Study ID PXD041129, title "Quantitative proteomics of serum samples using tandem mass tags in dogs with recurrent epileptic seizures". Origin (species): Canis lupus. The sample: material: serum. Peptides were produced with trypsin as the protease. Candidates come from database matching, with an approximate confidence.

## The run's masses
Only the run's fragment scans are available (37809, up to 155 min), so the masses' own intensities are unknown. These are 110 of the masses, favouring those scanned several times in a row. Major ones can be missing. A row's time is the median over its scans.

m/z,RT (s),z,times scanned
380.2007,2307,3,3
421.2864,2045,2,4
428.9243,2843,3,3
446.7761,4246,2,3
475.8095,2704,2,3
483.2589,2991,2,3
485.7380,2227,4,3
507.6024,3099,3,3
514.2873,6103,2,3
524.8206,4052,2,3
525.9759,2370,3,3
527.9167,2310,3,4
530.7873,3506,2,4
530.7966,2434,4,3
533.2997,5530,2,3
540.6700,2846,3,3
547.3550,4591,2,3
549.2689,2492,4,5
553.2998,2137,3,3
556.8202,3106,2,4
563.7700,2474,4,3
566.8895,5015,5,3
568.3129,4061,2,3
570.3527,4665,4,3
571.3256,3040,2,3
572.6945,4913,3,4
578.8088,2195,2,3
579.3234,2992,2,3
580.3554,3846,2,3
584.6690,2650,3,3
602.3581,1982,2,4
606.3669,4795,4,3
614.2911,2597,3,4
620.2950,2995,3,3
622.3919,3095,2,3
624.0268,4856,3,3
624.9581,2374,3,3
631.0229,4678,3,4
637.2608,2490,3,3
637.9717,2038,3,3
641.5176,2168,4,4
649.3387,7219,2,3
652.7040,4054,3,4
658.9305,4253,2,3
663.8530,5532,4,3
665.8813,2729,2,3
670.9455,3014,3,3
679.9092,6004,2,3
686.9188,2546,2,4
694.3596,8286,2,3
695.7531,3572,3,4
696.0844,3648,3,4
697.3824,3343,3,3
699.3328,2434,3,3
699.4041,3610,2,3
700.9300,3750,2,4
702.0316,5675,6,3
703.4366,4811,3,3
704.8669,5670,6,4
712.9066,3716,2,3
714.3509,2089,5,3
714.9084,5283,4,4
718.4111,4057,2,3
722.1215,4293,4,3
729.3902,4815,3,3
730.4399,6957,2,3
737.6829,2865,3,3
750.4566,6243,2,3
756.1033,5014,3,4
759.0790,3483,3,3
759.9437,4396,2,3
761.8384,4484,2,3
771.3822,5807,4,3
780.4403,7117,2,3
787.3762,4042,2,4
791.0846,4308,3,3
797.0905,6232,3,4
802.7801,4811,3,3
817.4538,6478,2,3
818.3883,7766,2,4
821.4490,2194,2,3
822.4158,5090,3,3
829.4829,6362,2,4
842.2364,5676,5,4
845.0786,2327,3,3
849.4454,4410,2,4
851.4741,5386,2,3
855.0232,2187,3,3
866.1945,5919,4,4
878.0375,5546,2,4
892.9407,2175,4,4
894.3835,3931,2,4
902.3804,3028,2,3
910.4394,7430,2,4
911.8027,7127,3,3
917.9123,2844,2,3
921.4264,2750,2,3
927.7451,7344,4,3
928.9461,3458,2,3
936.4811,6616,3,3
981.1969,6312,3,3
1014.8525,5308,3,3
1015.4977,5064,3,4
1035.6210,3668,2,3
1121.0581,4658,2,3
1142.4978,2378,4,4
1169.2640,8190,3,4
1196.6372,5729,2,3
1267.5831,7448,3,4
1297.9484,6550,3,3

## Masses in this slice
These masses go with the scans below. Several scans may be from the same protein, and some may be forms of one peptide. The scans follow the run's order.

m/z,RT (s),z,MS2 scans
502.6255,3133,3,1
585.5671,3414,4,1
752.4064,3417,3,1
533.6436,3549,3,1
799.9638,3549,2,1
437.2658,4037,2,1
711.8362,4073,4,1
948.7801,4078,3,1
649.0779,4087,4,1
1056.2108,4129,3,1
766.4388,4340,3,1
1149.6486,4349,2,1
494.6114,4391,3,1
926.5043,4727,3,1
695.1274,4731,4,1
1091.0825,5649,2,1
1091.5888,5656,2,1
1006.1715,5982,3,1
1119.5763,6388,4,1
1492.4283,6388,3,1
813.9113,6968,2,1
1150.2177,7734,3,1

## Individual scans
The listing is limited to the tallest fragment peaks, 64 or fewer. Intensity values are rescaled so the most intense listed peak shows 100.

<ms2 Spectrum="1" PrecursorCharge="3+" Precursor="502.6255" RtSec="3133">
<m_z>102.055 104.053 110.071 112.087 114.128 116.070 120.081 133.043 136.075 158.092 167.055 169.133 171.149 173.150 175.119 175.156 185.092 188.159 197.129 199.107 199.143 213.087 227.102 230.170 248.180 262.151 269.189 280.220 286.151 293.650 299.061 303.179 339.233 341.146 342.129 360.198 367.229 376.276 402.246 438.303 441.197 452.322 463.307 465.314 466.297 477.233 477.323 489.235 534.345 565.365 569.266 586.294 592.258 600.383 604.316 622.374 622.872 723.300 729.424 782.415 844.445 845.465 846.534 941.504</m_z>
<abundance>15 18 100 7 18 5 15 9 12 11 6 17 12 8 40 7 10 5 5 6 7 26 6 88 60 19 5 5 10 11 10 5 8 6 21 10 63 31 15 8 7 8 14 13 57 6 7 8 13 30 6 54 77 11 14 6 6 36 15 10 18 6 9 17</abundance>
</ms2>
Call: [TMT6plex]-HVVPN[Deamidated]EVVVQR
ID confidence: 99%
Source protein: Gelsolin (GSN, A0A8P0N6J4)
Peak annotations:
* 102.055 = imm. E
* 110.071 = imm. H
* 112.087 = imm. R-NH3
* 158.092 = y1-NH3
* 175.119 = y1
* 230.170 = intact tag
* 286.151 = y2-NH3
* 303.179 = y2
* 339.233 = a1
* 342.129 = internal PN[Deamidated]E
* 367.229 = b1
* 402.246 = y3
* 438.303 = a2
* 441.197 = internal VPN[Deamidated]E
* 466.297 = b2
* 565.365 = b3
* 600.383 = y5
* 729.424 = y6
* 844.445 = y7
* 941.504 = y8

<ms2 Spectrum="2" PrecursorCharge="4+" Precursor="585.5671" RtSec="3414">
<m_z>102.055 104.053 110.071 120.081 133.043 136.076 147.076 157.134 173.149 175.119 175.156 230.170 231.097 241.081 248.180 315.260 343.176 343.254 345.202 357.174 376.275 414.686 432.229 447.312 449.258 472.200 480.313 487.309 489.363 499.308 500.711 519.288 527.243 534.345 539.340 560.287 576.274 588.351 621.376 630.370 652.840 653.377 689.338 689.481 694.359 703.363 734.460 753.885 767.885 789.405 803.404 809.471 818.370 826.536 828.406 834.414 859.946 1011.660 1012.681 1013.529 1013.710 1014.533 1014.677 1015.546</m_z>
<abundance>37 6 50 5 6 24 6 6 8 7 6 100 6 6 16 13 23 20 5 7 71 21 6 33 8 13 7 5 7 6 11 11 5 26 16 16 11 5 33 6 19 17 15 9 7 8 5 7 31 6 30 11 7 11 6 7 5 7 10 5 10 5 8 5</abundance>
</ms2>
Call: [TMT6plex]-DSQEEEK[TMT6plex]TEALSSAK[TMT6plex]
ID confidence: 99%
Source protein: Gelsolin (GSN, A0A8P0N6J4)
Peak annotations:
* 102.055 = imm. E
* 230.170 = intact tag
* 376.275 = y1
* 432.229 = b2
* 447.312 = y2
* 534.345 = y3
* 560.287 = b3
* 588.351 = internal EK[TMT6plex]T
* 621.376 = y4
* 652.840 = b7++
* 694.359 = b8-H2O++
* 703.363 = b8++
* 734.460 = y5
* 767.885 = b9++
* 803.404 = b10++
* 818.370 = b5
* 859.946 = b11++

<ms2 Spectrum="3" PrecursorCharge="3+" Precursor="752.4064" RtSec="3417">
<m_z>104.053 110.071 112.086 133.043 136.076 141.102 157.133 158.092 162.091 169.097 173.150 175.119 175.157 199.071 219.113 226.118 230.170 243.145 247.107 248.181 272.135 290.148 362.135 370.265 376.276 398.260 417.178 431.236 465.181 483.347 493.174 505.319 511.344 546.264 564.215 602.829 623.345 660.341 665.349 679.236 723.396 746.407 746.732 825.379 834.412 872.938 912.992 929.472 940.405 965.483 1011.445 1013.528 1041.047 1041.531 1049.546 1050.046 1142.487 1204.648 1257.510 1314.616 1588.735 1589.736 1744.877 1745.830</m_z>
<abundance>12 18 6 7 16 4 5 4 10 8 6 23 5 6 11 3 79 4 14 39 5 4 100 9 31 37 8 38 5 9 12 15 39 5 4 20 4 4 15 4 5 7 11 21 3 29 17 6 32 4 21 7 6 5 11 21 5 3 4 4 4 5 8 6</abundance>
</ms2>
Call: [TMT6plex]-PALPAGAEDTAK[TMT6plex]EDAANR
ID confidence: 90%
Source protein: Gelsolin (GSN, A0A8P0N6J4)
Peak annotations:
* 112.086 = imm. R-NH3
* 158.092 = y1-NH3
* 175.119 = y1
* 226.118 = internal PAG
* 230.170 = intact tag
* 272.135 = y2-NH3
* 370.265 = a2
* 398.260 = b2
* 431.236 = y4
* 483.347 = a3
* 511.344 = b3
* 546.264 = y5
* 602.829 = y9++
* 660.341 = y10++
* 746.407 = parent-H2O+++
* 746.732 = parent-NH3+++
* 872.938 = y15++
* 912.992 = b14++
* 929.472 = y16++
* 1041.047 = b17++
* 1204.648 = y9
* 1744.877 = y15

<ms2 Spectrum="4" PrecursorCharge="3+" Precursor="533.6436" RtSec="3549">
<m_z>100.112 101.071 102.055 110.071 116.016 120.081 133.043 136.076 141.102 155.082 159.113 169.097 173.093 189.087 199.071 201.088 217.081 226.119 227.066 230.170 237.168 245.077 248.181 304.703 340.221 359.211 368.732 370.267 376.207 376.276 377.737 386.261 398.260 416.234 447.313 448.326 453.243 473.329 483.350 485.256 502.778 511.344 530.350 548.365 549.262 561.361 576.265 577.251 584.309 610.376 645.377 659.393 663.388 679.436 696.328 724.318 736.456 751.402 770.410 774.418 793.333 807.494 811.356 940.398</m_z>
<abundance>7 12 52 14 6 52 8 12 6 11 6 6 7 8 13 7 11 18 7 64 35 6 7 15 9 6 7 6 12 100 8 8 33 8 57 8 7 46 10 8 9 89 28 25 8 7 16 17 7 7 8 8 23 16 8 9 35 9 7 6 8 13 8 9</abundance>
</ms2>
Relative to scan 3, the neutral mass is about 656.29 Da lighter. The peaks in common include that scan's b2 and b3. Shifted by that mass: scan 3's y9 to 548.365 (y3 here).
Call: [TMT6plex]-PALPAGAEDTAK[TMT6plex]
ID confidence: 99%
Source protein: Gelsolin (GSN, A0A8P0N6J4)
Peak annotations:
* 102.055 = imm. E
* 141.102 = internal PA-CO
* 155.082 = internal TA-H2O
* 169.097 = internal PA
* 173.093 = internal TA
* 189.087 = internal DT-CO
* 199.071 = internal DT-H2O
* 201.088 = internal AE
* 217.081 = internal DT
* 226.119 = internal PAG
* 227.066 = internal ED-H2O
* 230.170 = intact tag
* 245.077 = internal ED
* 370.267 = a2
* 376.276 = y1
* 398.260 = b2
* 447.313 = y2
* 483.350 = a3
* 511.344 = b3
* 530.350 = y3-H2O
* 548.365 = y3
* 645.377 = y4-H2O
* 663.388 = y4
* 679.436 = b5
* 736.456 = b6
* 774.418 = y5-H2O
* 807.494 = b7

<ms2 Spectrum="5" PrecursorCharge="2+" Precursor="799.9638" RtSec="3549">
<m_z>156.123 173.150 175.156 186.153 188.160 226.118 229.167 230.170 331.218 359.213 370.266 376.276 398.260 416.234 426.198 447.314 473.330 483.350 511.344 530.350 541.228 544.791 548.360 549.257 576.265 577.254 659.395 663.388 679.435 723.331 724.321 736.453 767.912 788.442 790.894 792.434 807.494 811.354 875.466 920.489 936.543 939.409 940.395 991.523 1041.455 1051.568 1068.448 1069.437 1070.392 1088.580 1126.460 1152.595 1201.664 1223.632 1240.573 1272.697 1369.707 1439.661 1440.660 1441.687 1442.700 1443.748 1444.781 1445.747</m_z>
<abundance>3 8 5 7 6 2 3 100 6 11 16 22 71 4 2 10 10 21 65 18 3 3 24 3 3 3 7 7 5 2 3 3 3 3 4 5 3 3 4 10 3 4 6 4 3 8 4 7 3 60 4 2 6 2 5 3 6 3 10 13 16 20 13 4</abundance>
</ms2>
The same neutral mass as scan 4, at another charge and at about the same time. Recurring here: scan 4's b3, b5, b6, b7, y1, y2, y3 and y4.
Call: [TMT6plex]-PALPAGAEDTAK[TMT6plex]
ID confidence: 99%
Source protein: Gelsolin (GSN, A0A8P0N6J4)
Peak annotations:
* 226.118 = internal PAG
* 230.170 = intact tag
* 370.266 = a2
* 376.276 = y1
* 398.260 = b2
* 426.198 = internal PAGAE
* 447.314 = y2
* 483.350 = a3
* 511.344 = b3
* 530.350 = y3-H2O
* 541.228 = internal PAGAED
* 544.791 = y9++
* 548.360 = y3
* 663.388 = y4
* 679.435 = b5
* 736.453 = b6
* 792.434 = y5
* 807.494 = b7
* 920.489 = y7
* 936.543 = b8
* 991.523 = y8
* 1051.568 = b9
* 1088.580 = y9
* 1201.664 = y10
* 1272.697 = y11

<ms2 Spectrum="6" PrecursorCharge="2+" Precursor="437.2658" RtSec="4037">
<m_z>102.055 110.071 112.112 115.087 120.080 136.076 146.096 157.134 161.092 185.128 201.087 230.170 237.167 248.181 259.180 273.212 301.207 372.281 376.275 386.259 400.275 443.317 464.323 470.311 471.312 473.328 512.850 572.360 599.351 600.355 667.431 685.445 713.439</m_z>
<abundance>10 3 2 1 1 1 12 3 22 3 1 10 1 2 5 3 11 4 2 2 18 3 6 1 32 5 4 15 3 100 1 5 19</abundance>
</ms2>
Call: [TMT6plex]-AVAELAA
ID confidence: 55%
Source protein: Gelsolin (GSN, A0A8P0N6J4), if the peptide is right
Peak annotations:
* 102.055 = imm. E
* 157.134 = internal LA-CO
* 161.092 = y2
* 185.128 = internal LA
* 201.087 = internal AE
* 230.170 = intact tag
* 273.212 = a1
* 301.207 = b1
* 372.281 = a2
* 400.275 = b2
* 443.317 = a3
* 471.312 = b3
* 572.360 = a4
* 600.355 = b4
* 685.445 = a5
* 713.439 = b5

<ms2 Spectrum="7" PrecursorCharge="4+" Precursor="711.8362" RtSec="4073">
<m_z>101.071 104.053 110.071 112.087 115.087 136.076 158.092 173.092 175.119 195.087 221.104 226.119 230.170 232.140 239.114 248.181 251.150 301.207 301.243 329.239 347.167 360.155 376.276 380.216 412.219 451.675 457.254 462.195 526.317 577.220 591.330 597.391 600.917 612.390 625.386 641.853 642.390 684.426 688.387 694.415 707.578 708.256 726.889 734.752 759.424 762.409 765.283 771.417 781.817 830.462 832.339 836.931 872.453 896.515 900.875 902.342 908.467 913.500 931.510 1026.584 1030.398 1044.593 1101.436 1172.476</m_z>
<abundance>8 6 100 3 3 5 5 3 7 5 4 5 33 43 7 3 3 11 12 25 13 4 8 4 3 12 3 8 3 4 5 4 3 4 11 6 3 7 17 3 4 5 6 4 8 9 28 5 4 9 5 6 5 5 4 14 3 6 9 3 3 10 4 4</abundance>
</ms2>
Call: [TMT6plex]-VPFDAATLHTSTAMAAQHGMDDDGR
ID confidence: 99%
Source protein: Gelsolin (GSN, A0A8P0N6J4)
Peak annotations:
* 101.071 = imm. Q
* 104.053 = imm. M
* 110.071 = imm. H
* 112.087 = imm. R-NH3
* 158.092 = y1-NH3
* 173.092 = internal AT
* 175.119 = y1
* 195.087 = internal HG
* 221.104 = internal HT-H2O
* 230.170 = intact tag
* 232.140 = y2
* 239.114 = internal HT
* 251.150 = internal LH
* 301.243 = a1
* 329.239 = b1
* 347.167 = y3
* 360.155 = internal PFD
* 451.675 = y8++
* 462.195 = y4
* 577.220 = y5
* 591.330 = b9++
* 600.917 = y17+++
* 641.853 = b10++
* 688.387 = b4
* 707.578 = parent-NH3++++
* 708.256 = y6
* 726.889 = b12-H2O++
* 759.424 = b5
* 762.409 = b13-H2O++
* 765.283 = y7
* 771.417 = b13++
* 781.817 = y15++
* 830.462 = b6
* 832.339 = y16++
* 836.931 = b14++
* 872.453 = b15++
* 900.875 = y17++
* 902.342 = y8
* 913.500 = b7-H2O
* 931.510 = b7
* 1026.584 = b8-H2O
* 1030.398 = y9
* 1044.593 = b8
* 1101.436 = y10
* 1172.476 = y11

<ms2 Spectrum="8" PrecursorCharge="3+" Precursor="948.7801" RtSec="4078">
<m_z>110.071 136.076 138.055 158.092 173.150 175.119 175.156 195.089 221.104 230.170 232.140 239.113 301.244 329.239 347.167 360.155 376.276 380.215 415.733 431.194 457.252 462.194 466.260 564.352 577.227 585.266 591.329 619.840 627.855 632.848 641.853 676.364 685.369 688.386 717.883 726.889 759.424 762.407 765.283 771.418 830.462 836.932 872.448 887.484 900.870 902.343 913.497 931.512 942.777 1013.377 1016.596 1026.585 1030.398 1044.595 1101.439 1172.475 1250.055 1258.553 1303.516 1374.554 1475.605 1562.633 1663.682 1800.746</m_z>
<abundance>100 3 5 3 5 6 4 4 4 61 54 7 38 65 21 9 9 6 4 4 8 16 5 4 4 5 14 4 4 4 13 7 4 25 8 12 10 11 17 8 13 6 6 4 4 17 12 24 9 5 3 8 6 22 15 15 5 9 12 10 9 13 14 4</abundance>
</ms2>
The same neutral mass as scan 7, in a different charge state and at about the same time. The peaks in common include scan 7's y4, y5, y7, y8, y9, y10, y11 and y17++.
Call: [TMT6plex]-VPFDAATLHTSTAMAAQHGMDDDGR
ID confidence: 99%
Source protein: Gelsolin (GSN, A0A8P0N6J4)
Peak annotations:
* 110.071 = imm. H
* 158.092 = y1-NH3
* 175.119 = y1
* 195.089 = internal HG
* 221.104 = internal HT-H2O
* 230.170 = intact tag
* 232.140 = y2
* 239.113 = internal HT
* 301.244 = a1
* 329.239 = b1
* 347.167 = y3
* 360.155 = internal PFD
* 431.194 = internal PFDA
* 462.194 = y4
* 577.227 = y5
* 591.329 = b9++
* 632.848 = b10-H2O++
* 641.853 = b10++
* 676.364 = b11-H2O++
* 685.369 = b11++
* 688.386 = b4
* 726.889 = b12-H2O++
* 759.424 = b5
* 762.407 = b13-H2O++
* 765.283 = y7
* 771.418 = b13++
* 830.462 = b6
* 836.932 = b14++
* 872.448 = b15++
* 900.870 = y17++
* 902.343 = y8
* 913.497 = b7-H2O
* 931.512 = b7
* 942.777 = parent-H2O+++
* 1013.377 = y9-NH3
* 1016.596 = a8
* 1026.585 = b8-H2O
* 1030.398 = y9
* 1044.595 = b8
* 1101.439 = y10
* 1172.475 = y11
* 1258.553 = y24++
* 1303.516 = y12
* 1374.554 = y13
* 1475.605 = y14
* 1562.633 = y15
* 1663.682 = y16
* 1800.746 = y17

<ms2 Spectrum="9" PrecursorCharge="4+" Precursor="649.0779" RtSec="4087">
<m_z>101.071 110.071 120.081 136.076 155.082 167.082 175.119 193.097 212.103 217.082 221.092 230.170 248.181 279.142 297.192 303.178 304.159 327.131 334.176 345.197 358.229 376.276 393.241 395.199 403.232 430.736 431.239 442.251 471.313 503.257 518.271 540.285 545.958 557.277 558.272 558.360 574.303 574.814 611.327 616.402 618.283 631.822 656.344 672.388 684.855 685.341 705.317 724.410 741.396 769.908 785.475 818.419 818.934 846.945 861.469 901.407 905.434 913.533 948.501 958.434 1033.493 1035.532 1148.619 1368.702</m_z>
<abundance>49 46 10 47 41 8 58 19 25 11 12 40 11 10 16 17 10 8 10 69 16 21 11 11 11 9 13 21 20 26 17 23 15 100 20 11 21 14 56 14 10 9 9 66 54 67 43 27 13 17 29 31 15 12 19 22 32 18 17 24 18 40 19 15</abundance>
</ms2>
Call: [TMT6plex]-DPDQTDGPGLGYLSSHIAHVER
ID confidence: 99%
Source protein: Gelsolin (GSN, A0A8P0N6J4)
Peak annotations:
* 101.071 = imm. Q
* 110.071 = imm. H
* 136.076 = imm. Y
* 155.082 = internal GP
* 175.119 = y1
* 193.097 = internal GY-CO
* 212.103 = internal GPG
* 217.082 = internal TD
* 221.092 = internal GY
* 230.170 = intact tag
* 304.159 = y2
* 327.131 = internal DGPG
* 334.176 = internal LGY
* 345.197 = b1
* 403.232 = y3
* 431.239 = y7++
* 442.251 = b2
* 518.271 = y9++
* 540.285 = y4
* 545.958 = y15+++
* 557.277 = b3
* 574.814 = y10++
* 611.327 = y5
* 656.344 = y11++
* 684.855 = y12++
* 685.341 = b4
* 724.410 = y6
* 741.396 = y13++
* 769.908 = y14++
* 846.945 = y16++
* 861.469 = y7
* 901.407 = b6
* 948.501 = y8
* 958.434 = b7
* 1035.532 = y9
* 1148.619 = y10
* 1368.702 = y12

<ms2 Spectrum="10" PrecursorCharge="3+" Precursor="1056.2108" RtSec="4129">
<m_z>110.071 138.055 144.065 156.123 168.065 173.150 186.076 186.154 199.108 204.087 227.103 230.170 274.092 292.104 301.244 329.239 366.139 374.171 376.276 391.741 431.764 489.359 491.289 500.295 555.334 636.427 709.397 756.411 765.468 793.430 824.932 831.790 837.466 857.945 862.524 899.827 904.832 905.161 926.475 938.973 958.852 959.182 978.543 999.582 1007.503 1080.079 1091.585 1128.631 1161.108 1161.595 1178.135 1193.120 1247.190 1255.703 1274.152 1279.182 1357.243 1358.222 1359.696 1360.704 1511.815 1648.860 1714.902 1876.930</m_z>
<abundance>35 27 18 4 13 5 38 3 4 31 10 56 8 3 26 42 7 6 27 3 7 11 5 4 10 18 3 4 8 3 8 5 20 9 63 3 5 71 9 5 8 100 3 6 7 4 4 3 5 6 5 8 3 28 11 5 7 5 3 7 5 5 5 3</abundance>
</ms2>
Call: [TMT6plex]-VPEARPSSMVVEHPEFLK[TMT6plex] plus O-linked sugar of composition HexNAc1Hex1NeuAc1 (+656.228 Da), site not determined
ID confidence: 90%
Source protein: Gelsolin (GSN, A0A8P0N6J4)
Peak annotations:
* 110.071 = imm. H
* 138.055 = ox HexNAc fragment
* 144.065 = ox HexNAc fragment
* 168.065 = ox HexNAc-2H2O
* 186.076 = ox HexNAc-H2O
* 199.108 = internal PE-CO
* 204.087 = ox HexNAc
* 227.103 = internal PE
* 230.170 = intact tag
* 274.092 = ox NeuAc-H2O
* 292.104 = ox NeuAc
* 301.244 = a1
* 329.239 = b1
* 366.139 = ox HexHexNAc
* 374.171 = internal PEF
* 376.276 = y1
* 391.741 = b5++
* 431.764 = y5++
* 489.359 = y2
* 491.289 = y6-H2O++
* 500.295 = y6++
* 555.334 = b3
* 636.427 = y3
* 756.411 = b12++
* 765.468 = y4
* 824.932 = b13++
* 837.466 = Y0+++
* 862.524 = y5
* 905.161 = Y1+++
* 978.543 = y15++
* 999.582 = y6
* 1091.585 = y17++
* 1128.631 = y7
* 1255.703 = Y0++
* 1357.243 = Y1++
* 1511.815 = b12
* 1648.860 = b13

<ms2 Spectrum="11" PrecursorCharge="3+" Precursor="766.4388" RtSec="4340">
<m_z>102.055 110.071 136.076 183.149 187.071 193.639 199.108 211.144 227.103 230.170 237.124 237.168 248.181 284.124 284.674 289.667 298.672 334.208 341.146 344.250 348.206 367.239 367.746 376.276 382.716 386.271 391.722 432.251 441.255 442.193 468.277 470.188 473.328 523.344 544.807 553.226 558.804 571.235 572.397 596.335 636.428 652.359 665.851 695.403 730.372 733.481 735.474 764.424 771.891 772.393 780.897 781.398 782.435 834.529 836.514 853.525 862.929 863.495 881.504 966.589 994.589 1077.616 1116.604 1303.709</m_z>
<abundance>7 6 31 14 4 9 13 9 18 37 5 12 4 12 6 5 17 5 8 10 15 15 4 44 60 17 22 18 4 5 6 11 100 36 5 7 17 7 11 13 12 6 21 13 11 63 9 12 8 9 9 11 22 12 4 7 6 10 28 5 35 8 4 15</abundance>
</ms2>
Call: [TMT6plex]-HTQVSVLPEGGETPLFK[TMT6plex]
ID confidence: 99%
Source protein: Gelsolin (GSN, A0A8P0N6J4)
Peak annotations:
* 102.055 = imm. E
* 110.071 = imm. H
* 183.149 = internal LP-CO
* 187.071 = internal EG
* 199.108 = internal TP
* 211.144 = internal LP
* 227.103 = internal PE
* 230.170 = intact tag
* 284.124 = internal PEG
* 289.667 = b3-H2O++
* 298.672 = b3++
* 341.146 = internal PEGG
* 348.206 = b4++
* 376.276 = y1
* 382.716 = b5-H2O++
* 391.722 = b5++
* 432.251 = b6-H2O++
* 441.255 = b6++
* 468.277 = b2
* 470.188 = internal PEGGE
* 523.344 = y2
* 571.235 = internal PEGGET
* 596.335 = b3
* 636.428 = y3
* 652.359 = y10++
* 695.403 = b4
* 733.481 = y4
* 764.424 = b5-H2O
* 782.435 = b5
* 834.529 = y5
* 863.495 = b6-H2O
* 881.504 = b6
* 966.589 = a7
* 994.589 = b7
* 1077.616 = y8
* 1303.709 = y10

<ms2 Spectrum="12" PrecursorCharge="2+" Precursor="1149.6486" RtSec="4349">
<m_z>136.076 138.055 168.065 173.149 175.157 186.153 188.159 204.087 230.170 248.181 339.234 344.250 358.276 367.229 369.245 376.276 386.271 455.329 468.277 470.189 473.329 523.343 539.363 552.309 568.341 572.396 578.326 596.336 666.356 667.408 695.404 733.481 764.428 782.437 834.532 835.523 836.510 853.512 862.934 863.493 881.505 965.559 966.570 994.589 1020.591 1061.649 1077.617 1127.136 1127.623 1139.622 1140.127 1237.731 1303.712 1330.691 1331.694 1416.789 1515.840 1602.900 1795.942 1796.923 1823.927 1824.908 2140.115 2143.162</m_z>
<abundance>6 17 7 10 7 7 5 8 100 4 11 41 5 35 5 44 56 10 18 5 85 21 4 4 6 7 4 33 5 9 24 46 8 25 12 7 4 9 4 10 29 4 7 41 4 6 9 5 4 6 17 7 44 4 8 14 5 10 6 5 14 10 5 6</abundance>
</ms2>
Call: [TMT6plex]-HTQVSVLPEGGETPLFK[TMT6plex] picked at isotope +1
ID confidence: 99%
Source protein: Gelsolin (GSN, A0A8P0N6J4)
Peak annotations:
* 230.170 = intact tag
* 339.234 = a1
* 367.229 = b1
* 376.276 = y1
* 468.277 = b2
* 470.189 = internal PEGGE
* 523.343 = y2
* 568.341 = a3
* 578.326 = b3-H2O
* 596.336 = b3
* 667.408 = a4
* 695.404 = b4
* 733.481 = y4
* 764.428 = b5-H2O
* 782.437 = b5
* 834.532 = y5
* 853.512 = a6
* 863.493 = b6-H2O
* 881.505 = b6
* 994.589 = b7
* 1020.591 = y7
* 1077.617 = y8
* 1303.712 = y10
* 1416.789 = y11
* 1602.900 = y13

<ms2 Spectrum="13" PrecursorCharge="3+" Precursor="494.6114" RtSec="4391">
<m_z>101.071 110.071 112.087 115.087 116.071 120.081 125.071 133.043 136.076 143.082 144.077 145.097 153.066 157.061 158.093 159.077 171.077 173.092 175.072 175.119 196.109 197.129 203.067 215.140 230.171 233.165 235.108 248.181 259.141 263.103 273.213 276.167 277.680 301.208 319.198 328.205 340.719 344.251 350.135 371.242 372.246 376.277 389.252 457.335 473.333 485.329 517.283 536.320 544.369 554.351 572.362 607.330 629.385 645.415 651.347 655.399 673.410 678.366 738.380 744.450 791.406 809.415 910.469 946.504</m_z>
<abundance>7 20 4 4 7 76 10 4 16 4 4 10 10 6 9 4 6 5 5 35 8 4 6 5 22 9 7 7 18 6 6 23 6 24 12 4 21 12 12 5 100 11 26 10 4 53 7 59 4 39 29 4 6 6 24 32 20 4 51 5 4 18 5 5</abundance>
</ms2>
Call: [TMT6plex]-AALSTASDFITR
ID confidence: 99%
Source protein: Gelsolin (GSN, A0A8P0N6J4)
Peak annotations:
* 112.087 = imm. R-NH3
* 120.081 = imm. F
* 145.097 = internal TA-CO
* 158.093 = y1-NH3
* 159.077 = internal AS
* 173.092 = internal TA
* 175.072 = internal SD-CO
* 175.119 = y1
* 197.129 = internal IT-H2O
* 203.067 = internal SD
* 215.140 = internal IT
* 230.171 = intact tag
* 235.108 = internal DF-CO
* 259.141 = y2-NH3
* 263.103 = internal DF
* 273.213 = a1
* 276.167 = y2
* 301.208 = b1
* 344.251 = a2
* 350.135 = internal SDF
* 371.242 = y3-H2O
* 372.246 = b2
* 389.252 = y3
* 457.335 = a3
* 485.329 = b3
* 536.320 = y4
* 544.369 = a4
* 554.351 = b4-H2O
* 572.362 = b4
* 645.415 = a5
* 651.347 = y5
* 655.399 = b5-H2O
* 673.410 = b5
* 738.380 = y6
* 744.450 = b6
* 791.406 = y7-H2O
* 809.415 = y7
* 910.469 = y8
* 946.504 = b8

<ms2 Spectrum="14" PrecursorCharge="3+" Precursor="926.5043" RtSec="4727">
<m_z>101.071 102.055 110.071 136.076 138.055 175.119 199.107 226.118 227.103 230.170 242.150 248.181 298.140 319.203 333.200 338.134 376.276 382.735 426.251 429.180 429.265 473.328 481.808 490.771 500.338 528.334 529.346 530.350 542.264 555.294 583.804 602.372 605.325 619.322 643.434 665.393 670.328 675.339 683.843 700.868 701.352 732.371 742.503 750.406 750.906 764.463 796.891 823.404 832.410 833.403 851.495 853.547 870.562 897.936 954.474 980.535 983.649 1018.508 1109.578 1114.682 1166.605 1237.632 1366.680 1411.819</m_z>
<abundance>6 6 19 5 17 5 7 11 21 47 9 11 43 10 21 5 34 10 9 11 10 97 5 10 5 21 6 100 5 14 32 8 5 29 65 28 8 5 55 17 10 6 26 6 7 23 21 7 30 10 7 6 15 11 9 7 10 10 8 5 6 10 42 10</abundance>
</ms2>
Call: [TMT6plex]-AQVHVSEEGAEPEAMLQVLGPK[TMT6plex]
ID confidence: 99%
Source protein: Gelsolin (GSN, A0A8P0N6J4)
Peak annotations:
* 101.071 = imm. Q
* 102.055 = imm. E
* 110.071 = imm. H
* 199.107 = internal EP-CO
* 227.103 = internal EP
* 230.170 = intact tag
* 242.150 = internal LQ
* 298.140 = internal AEP
* 333.200 = b4++
* 376.276 = y1
* 382.735 = b5++
* 426.251 = b6++
* 429.180 = internal PEAM
* 429.265 = b2
* 473.328 = y2
* 490.771 = b7++
* 500.338 = a3
* 528.334 = b3
* 530.350 = y3
* 542.264 = internal PEAML
* 555.294 = b8++
* 583.804 = b9++
* 619.322 = b10++
* 643.434 = y4
* 665.393 = b4
* 683.843 = b11++
* 732.371 = b12++
* 742.503 = y5
* 764.463 = b5
* 796.891 = b13++
* 823.404 = b14-H2O++
* 832.410 = b14++
* 851.495 = b6
* 870.562 = y6
* 897.936 = b15++
* 954.474 = b16++
* 980.535 = b7
* 983.649 = y7
* 1018.508 = b17++
* 1109.578 = b8
* 1114.682 = y8
* 1166.605 = b9
* 1237.632 = b10
* 1366.680 = b11
* 1411.819 = y11

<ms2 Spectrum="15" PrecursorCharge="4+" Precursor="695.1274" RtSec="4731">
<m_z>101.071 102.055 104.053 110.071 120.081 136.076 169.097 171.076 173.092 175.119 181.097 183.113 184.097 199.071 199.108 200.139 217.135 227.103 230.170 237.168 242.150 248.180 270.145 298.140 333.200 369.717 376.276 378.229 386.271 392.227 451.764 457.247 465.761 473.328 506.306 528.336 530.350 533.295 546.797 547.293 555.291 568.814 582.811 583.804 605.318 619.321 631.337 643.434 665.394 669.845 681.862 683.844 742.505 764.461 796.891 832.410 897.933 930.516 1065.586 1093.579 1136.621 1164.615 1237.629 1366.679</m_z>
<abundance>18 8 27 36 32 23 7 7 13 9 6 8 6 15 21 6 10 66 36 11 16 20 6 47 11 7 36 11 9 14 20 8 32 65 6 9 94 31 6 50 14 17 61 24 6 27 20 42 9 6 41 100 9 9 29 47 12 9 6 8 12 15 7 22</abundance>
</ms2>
The same neutral mass as scan 14, at another charge and at about the same time. Recurring here: that scan's b13++, b14++, b15++, y1, y2, y3, y4 and y5.
Call: [TMT6plex]-AQVHVSEEGAEPEAMLQVLGPK[TMT6plex]
ID confidence: 99%
Source protein: Gelsolin (GSN, A0A8P0N6J4)
Peak annotations:
* 101.071 = imm. Q
* 102.055 = imm. E
* 104.053 = imm. M
* 110.071 = imm. H
* 199.108 = internal EP-CO
* 227.103 = internal EP
* 230.170 = intact tag
* 237.168 = y2++
* 242.150 = internal LQ
* 298.140 = internal AEP
* 333.200 = b4++
* 376.276 = y1
* 473.328 = y2
* 528.336 = b3
* 530.350 = y3
* 555.291 = b8++
* 583.804 = b9++
* 619.321 = b10++
* 643.434 = y4
* 665.394 = b4
* 683.844 = b11++
* 742.505 = y5
* 764.461 = b5
* 796.891 = b13++
* 832.410 = b14++
* 897.933 = b15++
* 1237.629 = b10
* 1366.679 = b11

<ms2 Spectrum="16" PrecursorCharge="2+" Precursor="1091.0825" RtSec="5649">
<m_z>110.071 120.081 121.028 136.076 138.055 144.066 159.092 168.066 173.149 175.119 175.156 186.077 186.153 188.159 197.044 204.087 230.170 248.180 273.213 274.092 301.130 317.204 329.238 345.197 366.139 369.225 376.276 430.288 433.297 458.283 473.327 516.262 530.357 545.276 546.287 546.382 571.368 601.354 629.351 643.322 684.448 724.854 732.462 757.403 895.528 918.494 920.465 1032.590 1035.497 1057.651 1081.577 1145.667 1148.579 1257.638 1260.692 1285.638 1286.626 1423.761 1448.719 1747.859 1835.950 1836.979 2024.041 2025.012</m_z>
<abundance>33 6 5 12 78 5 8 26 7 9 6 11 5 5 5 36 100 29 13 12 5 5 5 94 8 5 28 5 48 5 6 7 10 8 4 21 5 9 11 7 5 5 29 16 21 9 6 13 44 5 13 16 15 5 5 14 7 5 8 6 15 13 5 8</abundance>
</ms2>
Call: [TMT6plex]-N[Deamidated]GNLQYDLHYWLGK[TMT6plex] picked at isotope +1
ID confidence: 90%
Source protein: Gelsolin (GSN, A0A8P0N6J4)
Peak annotations:
* 110.071 = imm. H
* 136.076 = imm. Y
* 159.092 = imm. W
* 230.170 = intact tag
* 301.130 = internal HY
* 317.204 = a1
* 345.197 = b1
* 376.276 = y1
* 433.297 = y2
* 516.262 = b3
* 546.382 = y3
* 601.354 = a4
* 629.351 = b4
* 643.322 = b9++
* 724.854 = b10++
* 732.462 = y4
* 757.403 = b5
* 895.528 = y5
* 918.494 = y13++
* 920.465 = b6
* 1032.590 = y6
* 1035.497 = b7
* 1081.577 = parent-H2O++
* 1145.667 = y7
* 1148.579 = b8
* 1257.638 = a9
* 1260.692 = y8
* 1285.638 = b9
* 1423.761 = y9
* 1747.859 = b12
* 1835.950 = y13

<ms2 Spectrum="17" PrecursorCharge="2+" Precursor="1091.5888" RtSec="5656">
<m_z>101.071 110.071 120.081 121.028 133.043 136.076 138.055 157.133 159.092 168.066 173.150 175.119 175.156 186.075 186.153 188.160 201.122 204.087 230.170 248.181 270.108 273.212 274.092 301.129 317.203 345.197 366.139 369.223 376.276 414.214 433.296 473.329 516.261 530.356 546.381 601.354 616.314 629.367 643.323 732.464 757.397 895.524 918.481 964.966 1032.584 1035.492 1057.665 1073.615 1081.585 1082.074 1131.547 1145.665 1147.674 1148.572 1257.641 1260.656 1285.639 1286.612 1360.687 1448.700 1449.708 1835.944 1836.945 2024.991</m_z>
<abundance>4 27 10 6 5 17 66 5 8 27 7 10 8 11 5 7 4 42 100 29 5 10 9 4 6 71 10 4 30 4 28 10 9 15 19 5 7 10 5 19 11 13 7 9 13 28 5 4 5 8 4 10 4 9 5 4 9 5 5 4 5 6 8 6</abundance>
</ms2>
Call: [TMT6plex]-N[Deamidated]GNLQYDLHYWLGK[TMT6plex] picked at isotope +2
ID confidence: 90%
Source protein: Gelsolin (GSN, A0A8P0N6J4)
Peak annotations:
* 101.071 = imm. Q
* 110.071 = imm. H
* 136.076 = imm. Y
* 159.092 = imm. W
* 230.170 = intact tag
* 301.129 = internal HY
* 317.203 = a1
* 345.197 = b1
* 376.276 = y1
* 414.214 = internal LHY
* 433.296 = y2
* 516.261 = b3
* 546.381 = y3
* 643.323 = b9++
* 732.464 = y4
* 757.397 = b5
* 895.524 = y5
* 918.481 = y13++
* 1032.584 = y6
* 1035.492 = b7
* 1082.074 = parent-NH3++
* 1131.547 = b8-NH3
* 1145.665 = y7
* 1148.572 = b8
* 1257.641 = a9
* 1285.639 = b9
* 1448.700 = b10
* 1449.708 = b10 13C

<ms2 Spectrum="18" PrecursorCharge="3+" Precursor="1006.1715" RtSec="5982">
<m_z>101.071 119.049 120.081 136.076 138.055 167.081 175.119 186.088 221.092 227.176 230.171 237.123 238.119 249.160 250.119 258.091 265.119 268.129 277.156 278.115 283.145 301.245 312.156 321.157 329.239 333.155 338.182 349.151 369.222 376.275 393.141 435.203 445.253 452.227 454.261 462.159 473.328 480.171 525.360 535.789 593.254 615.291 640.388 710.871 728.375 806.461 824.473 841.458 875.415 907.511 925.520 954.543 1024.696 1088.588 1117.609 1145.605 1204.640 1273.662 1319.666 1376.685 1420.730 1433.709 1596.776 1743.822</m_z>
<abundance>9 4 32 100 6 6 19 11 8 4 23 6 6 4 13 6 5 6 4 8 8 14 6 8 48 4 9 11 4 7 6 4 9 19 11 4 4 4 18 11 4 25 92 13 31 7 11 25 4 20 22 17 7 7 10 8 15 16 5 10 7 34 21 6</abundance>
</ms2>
Call: [TMT6plex]-VPVDPSTYGQFYGGDSYIILYNYR
ID confidence: 99%
Source protein: Gelsolin (GSN, A0A8P0N6J4)
Peak annotations:
* 101.071 = imm. Q
* 120.081 = imm. F
* 136.076 = imm. Y
* 175.119 = y1
* 186.088 = internal GQ
* 221.092 = internal YG
* 227.176 = internal II
* 230.171 = intact tag
* 237.123 = internal TY-CO
* 249.160 = internal YI-CO
* 250.119 = internal YN-CO
* 265.119 = internal TY
* 277.156 = internal YI
* 278.115 = internal YN
* 301.245 = a1
* 312.156 = internal PVD
* 321.157 = y2-NH3
* 329.239 = b1
* 333.155 = internal GQF
* 338.182 = y2
* 349.151 = internal YGQ
* 393.141 = internal YGGD
* 435.203 = y3-NH3
* 452.227 = y3
* 525.360 = b3
* 615.291 = y4
* 640.388 = b4
* 728.375 = y5
* 806.461 = b6-H2O
* 824.473 = b6
* 841.458 = y6
* 907.511 = b7-H2O
* 925.520 = b7
* 954.543 = y7
* 1088.588 = b8
* 1117.609 = y8
* 1145.605 = b9
* 1204.640 = y9
* 1273.662 = b10
* 1319.666 = y10
* 1376.685 = y11
* 1420.730 = b11
* 1433.709 = y12
* 1596.776 = y13

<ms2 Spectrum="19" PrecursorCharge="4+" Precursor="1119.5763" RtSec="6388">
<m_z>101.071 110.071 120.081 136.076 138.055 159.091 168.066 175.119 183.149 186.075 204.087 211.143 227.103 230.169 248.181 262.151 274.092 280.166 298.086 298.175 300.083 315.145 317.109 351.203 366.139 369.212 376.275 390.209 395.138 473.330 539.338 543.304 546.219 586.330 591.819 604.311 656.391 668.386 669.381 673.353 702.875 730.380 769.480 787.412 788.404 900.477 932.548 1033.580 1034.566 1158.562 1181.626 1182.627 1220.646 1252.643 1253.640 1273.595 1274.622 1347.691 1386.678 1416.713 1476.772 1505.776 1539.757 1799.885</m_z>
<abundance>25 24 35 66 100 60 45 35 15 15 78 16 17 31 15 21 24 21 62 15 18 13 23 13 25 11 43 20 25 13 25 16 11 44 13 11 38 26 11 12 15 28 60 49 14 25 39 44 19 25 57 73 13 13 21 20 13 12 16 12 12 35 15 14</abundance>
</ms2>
Call: [TMT6plex]-QGQIIYTWQGAQSTQDEVAASAILTAQLDEELGGSPVQSR
ID confidence: 90%
Source protein: Gelsolin (GSN, A0A8P0N6J4)
Peak annotations:
* 101.071 = imm. Q
* 136.076 = imm. Y
* 159.091 = imm. W
* 175.119 = y1
* 230.169 = intact tag
* 262.151 = y2
* 390.209 = y3
* 543.304 = b3
* 586.330 = y5
* 656.391 = b4
* 673.353 = y6
* 730.380 = y7
* 769.480 = b5
* 787.412 = y8
* 900.477 = y9
* 932.548 = b6
* 1033.580 = b7
* 1158.562 = y11
* 1273.595 = y12
* 1386.678 = y13
* 1799.885 = y17

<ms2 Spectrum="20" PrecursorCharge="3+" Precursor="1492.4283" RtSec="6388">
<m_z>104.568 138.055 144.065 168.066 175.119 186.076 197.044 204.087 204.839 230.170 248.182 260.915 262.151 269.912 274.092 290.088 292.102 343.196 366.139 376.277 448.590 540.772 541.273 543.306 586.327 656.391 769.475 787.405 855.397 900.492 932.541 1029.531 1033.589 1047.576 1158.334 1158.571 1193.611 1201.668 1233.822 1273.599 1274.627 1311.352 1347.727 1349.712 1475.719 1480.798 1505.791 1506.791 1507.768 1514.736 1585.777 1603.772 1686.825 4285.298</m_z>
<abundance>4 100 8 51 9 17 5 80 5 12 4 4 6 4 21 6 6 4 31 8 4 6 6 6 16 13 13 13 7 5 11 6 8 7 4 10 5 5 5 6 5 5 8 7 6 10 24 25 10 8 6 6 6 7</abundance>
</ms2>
The same neutral mass as scan 19, at another charge and at about the same time. The peaks in common include that scan's b7, y1, y2, y5, y8, y9, y11 and y12.
Call: [TMT6plex]-QGQIIYTWQGAQSTQDEVAASAILTAQLDEELGGSPVQSR
ID confidence: 90%
Source protein: Gelsolin (GSN, A0A8P0N6J4)
Peak annotations:
* 175.119 = y1
* 230.170 = intact tag
* 262.151 = y2
* 343.196 = internal ASAI
* 543.306 = b3
* 586.327 = y5
* 656.391 = b4
* 769.475 = b5
* 787.405 = y8
* 900.492 = y9
* 932.541 = b6
* 1029.531 = y10
* 1033.589 = b7
* 1158.571 = y11
* 1201.668 = b8-H2O
* 1273.599 = y12
* 1347.727 = b9
* 1514.736 = y14
* 1585.777 = y15
* 1686.825 = y16

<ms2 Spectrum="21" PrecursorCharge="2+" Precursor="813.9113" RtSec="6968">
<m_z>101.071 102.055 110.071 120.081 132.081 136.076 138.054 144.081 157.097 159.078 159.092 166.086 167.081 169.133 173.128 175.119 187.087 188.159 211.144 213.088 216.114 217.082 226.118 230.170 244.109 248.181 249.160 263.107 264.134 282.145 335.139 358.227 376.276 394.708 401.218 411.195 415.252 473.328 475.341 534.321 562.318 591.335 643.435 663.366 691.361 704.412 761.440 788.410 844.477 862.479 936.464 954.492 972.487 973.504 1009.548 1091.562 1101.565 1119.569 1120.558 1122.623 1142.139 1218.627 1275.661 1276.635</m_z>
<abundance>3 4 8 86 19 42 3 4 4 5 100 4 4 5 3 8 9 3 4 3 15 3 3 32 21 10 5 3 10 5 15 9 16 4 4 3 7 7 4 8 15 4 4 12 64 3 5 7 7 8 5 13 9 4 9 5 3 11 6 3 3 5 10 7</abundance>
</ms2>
Call: [TMT6plex]-QGFEPPSFVGWF
ID confidence: 99%
Source protein: Gelsolin (GSN, A0A8P0N6J4)
Peak annotations:
* 101.071 = imm. Q
* 102.055 = imm. E
* 120.081 = imm. F
* 157.097 = internal VG
* 159.092 = imm. W
* 166.086 = y1
* 216.114 = internal GW-CO
* 230.170 = intact tag
* 244.109 = internal GW
* 264.134 = internal PPS-H2O
* 282.145 = internal PPS
* 358.227 = b1
* 415.252 = b2
* 534.321 = a3
* 562.318 = b3
* 663.366 = a4
* 691.361 = b4
* 788.410 = b5
* 936.464 = y8
* 954.492 = b7-H2O
* 972.487 = b7
* 1101.565 = b8-H2O
* 1119.569 = b8
* 1218.627 = b9
* 1275.661 = b10

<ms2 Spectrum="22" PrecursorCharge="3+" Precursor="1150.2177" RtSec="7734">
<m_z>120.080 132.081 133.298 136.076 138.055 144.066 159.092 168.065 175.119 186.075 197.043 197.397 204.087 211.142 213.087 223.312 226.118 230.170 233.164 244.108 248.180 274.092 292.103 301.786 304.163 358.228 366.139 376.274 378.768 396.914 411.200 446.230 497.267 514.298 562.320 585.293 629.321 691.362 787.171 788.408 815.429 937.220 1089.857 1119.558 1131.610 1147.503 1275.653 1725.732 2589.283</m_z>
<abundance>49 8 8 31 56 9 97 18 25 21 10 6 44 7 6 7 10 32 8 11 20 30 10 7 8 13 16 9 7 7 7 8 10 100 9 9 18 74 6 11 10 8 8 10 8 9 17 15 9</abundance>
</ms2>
Call: [TMT6plex]-QGFEPPSFVGWFLGWDDSYWSVDPLER picked at isotope +3
ID confidence: 90%
Source protein: Gelsolin (GSN, A0A8P0N6J4)
Peak annotations:
* 120.080 = imm. F
* 136.076 = imm. Y
* 159.092 = imm. W
* 175.119 = y1
* 211.142 = internal PL
* 213.087 = internal DP
* 230.170 = intact tag
* 244.108 = internal GW
* 304.163 = y2
* 358.228 = b1
* 497.267 = y4-NH3
* 514.298 = y4
* 562.320 = b3
* 629.321 = y5
* 691.362 = b4
* 788.408 = b5
* 815.429 = y7
* 1119.558 = b8
* 1275.653 = b10

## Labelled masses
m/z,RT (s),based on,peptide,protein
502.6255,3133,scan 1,[TMT6plex]-HVVPN[Deamidated]EVVVQR,GSN
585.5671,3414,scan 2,[TMT6plex]-DSQEEEK[TMT6plex]TEALSSAK[TMT6plex],GSN
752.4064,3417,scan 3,[TMT6plex]-PALPAGAEDTAK[TMT6plex]EDAANR,GSN
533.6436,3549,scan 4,[TMT6plex]-PALPAGAEDTAK[TMT6plex],GSN
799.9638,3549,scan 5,[TMT6plex]-PALPAGAEDTAK[TMT6plex],GSN
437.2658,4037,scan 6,[TMT6plex]-AVAELAA (uncertain),"GSN, if the peptide is right"
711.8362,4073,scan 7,[TMT6plex]-VPFDAATLHTSTAMAAQHGMDDDGR,GSN
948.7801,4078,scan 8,[TMT6plex]-VPFDAATLHTSTAMAAQHGMDDDGR,GSN
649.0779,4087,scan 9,[TMT6plex]-DPDQTDGPGLGYLSSHIAHVER,GSN
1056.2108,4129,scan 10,"[TMT6plex]-VPEARPSSMVVEHPEFLK[TMT6plex] plus O-linked sugar of composition HexNAc1Hex1NeuAc1 (+656.228 Da), site not determined",GSN
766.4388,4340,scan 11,[TMT6plex]-HTQVSVLPEGGETPLFK[TMT6plex],GSN
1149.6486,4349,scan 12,[TMT6plex]-HTQVSVLPEGGETPLFK[TMT6plex] picked at isotope +1,GSN
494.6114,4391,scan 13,[TMT6plex]-AALSTASDFITR,GSN
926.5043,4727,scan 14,[TMT6plex]-AQVHVSEEGAEPEAMLQVLGPK[TMT6plex],GSN
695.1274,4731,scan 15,[TMT6plex]-AQVHVSEEGAEPEAMLQVLGPK[TMT6plex],GSN
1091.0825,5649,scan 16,[TMT6plex]-N[Deamidated]GNLQYDLHYWLGK[TMT6plex] picked at isotope +1,GSN
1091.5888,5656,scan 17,[TMT6plex]-N[Deamidated]GNLQYDLHYWLGK[TMT6plex] picked at isotope +2,GSN
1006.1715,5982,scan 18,[TMT6plex]-VPVDPSTYGQFYGGDSYIILYNYR,GSN
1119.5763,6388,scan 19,[TMT6plex]-QGQIIYTWQGAQSTQDEVAASAILTAQLDEELGGSPVQSR,GSN
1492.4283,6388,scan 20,[TMT6plex]-QGQIIYTWQGAQSTQDEVAASAILTAQLDEELGGSPVQSR,GSN
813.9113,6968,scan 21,[TMT6plex]-QGFEPPSFVGWF,GSN
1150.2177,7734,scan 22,[TMT6plex]-QGFEPPSFVGWFLGWDDSYWSVDPLER picked at isotope +3,GSN

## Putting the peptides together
- Scans 1, 2, 3, 4, 5, 7, 8, 9, 10, 11, 12, 13, 14, 15, 16, 17, 18, 19, 20, 21 and 22: 15 peptides of Gelsolin (GSN, A0A8P0N6J4). These scans cover residues 41-58, 102-115, 175-185, 253-292, 354-365, 371-387, 395-441, 455-478, 483-522, 711-725 and 746-772 of its 779 residues. Scan 6 may belong here too.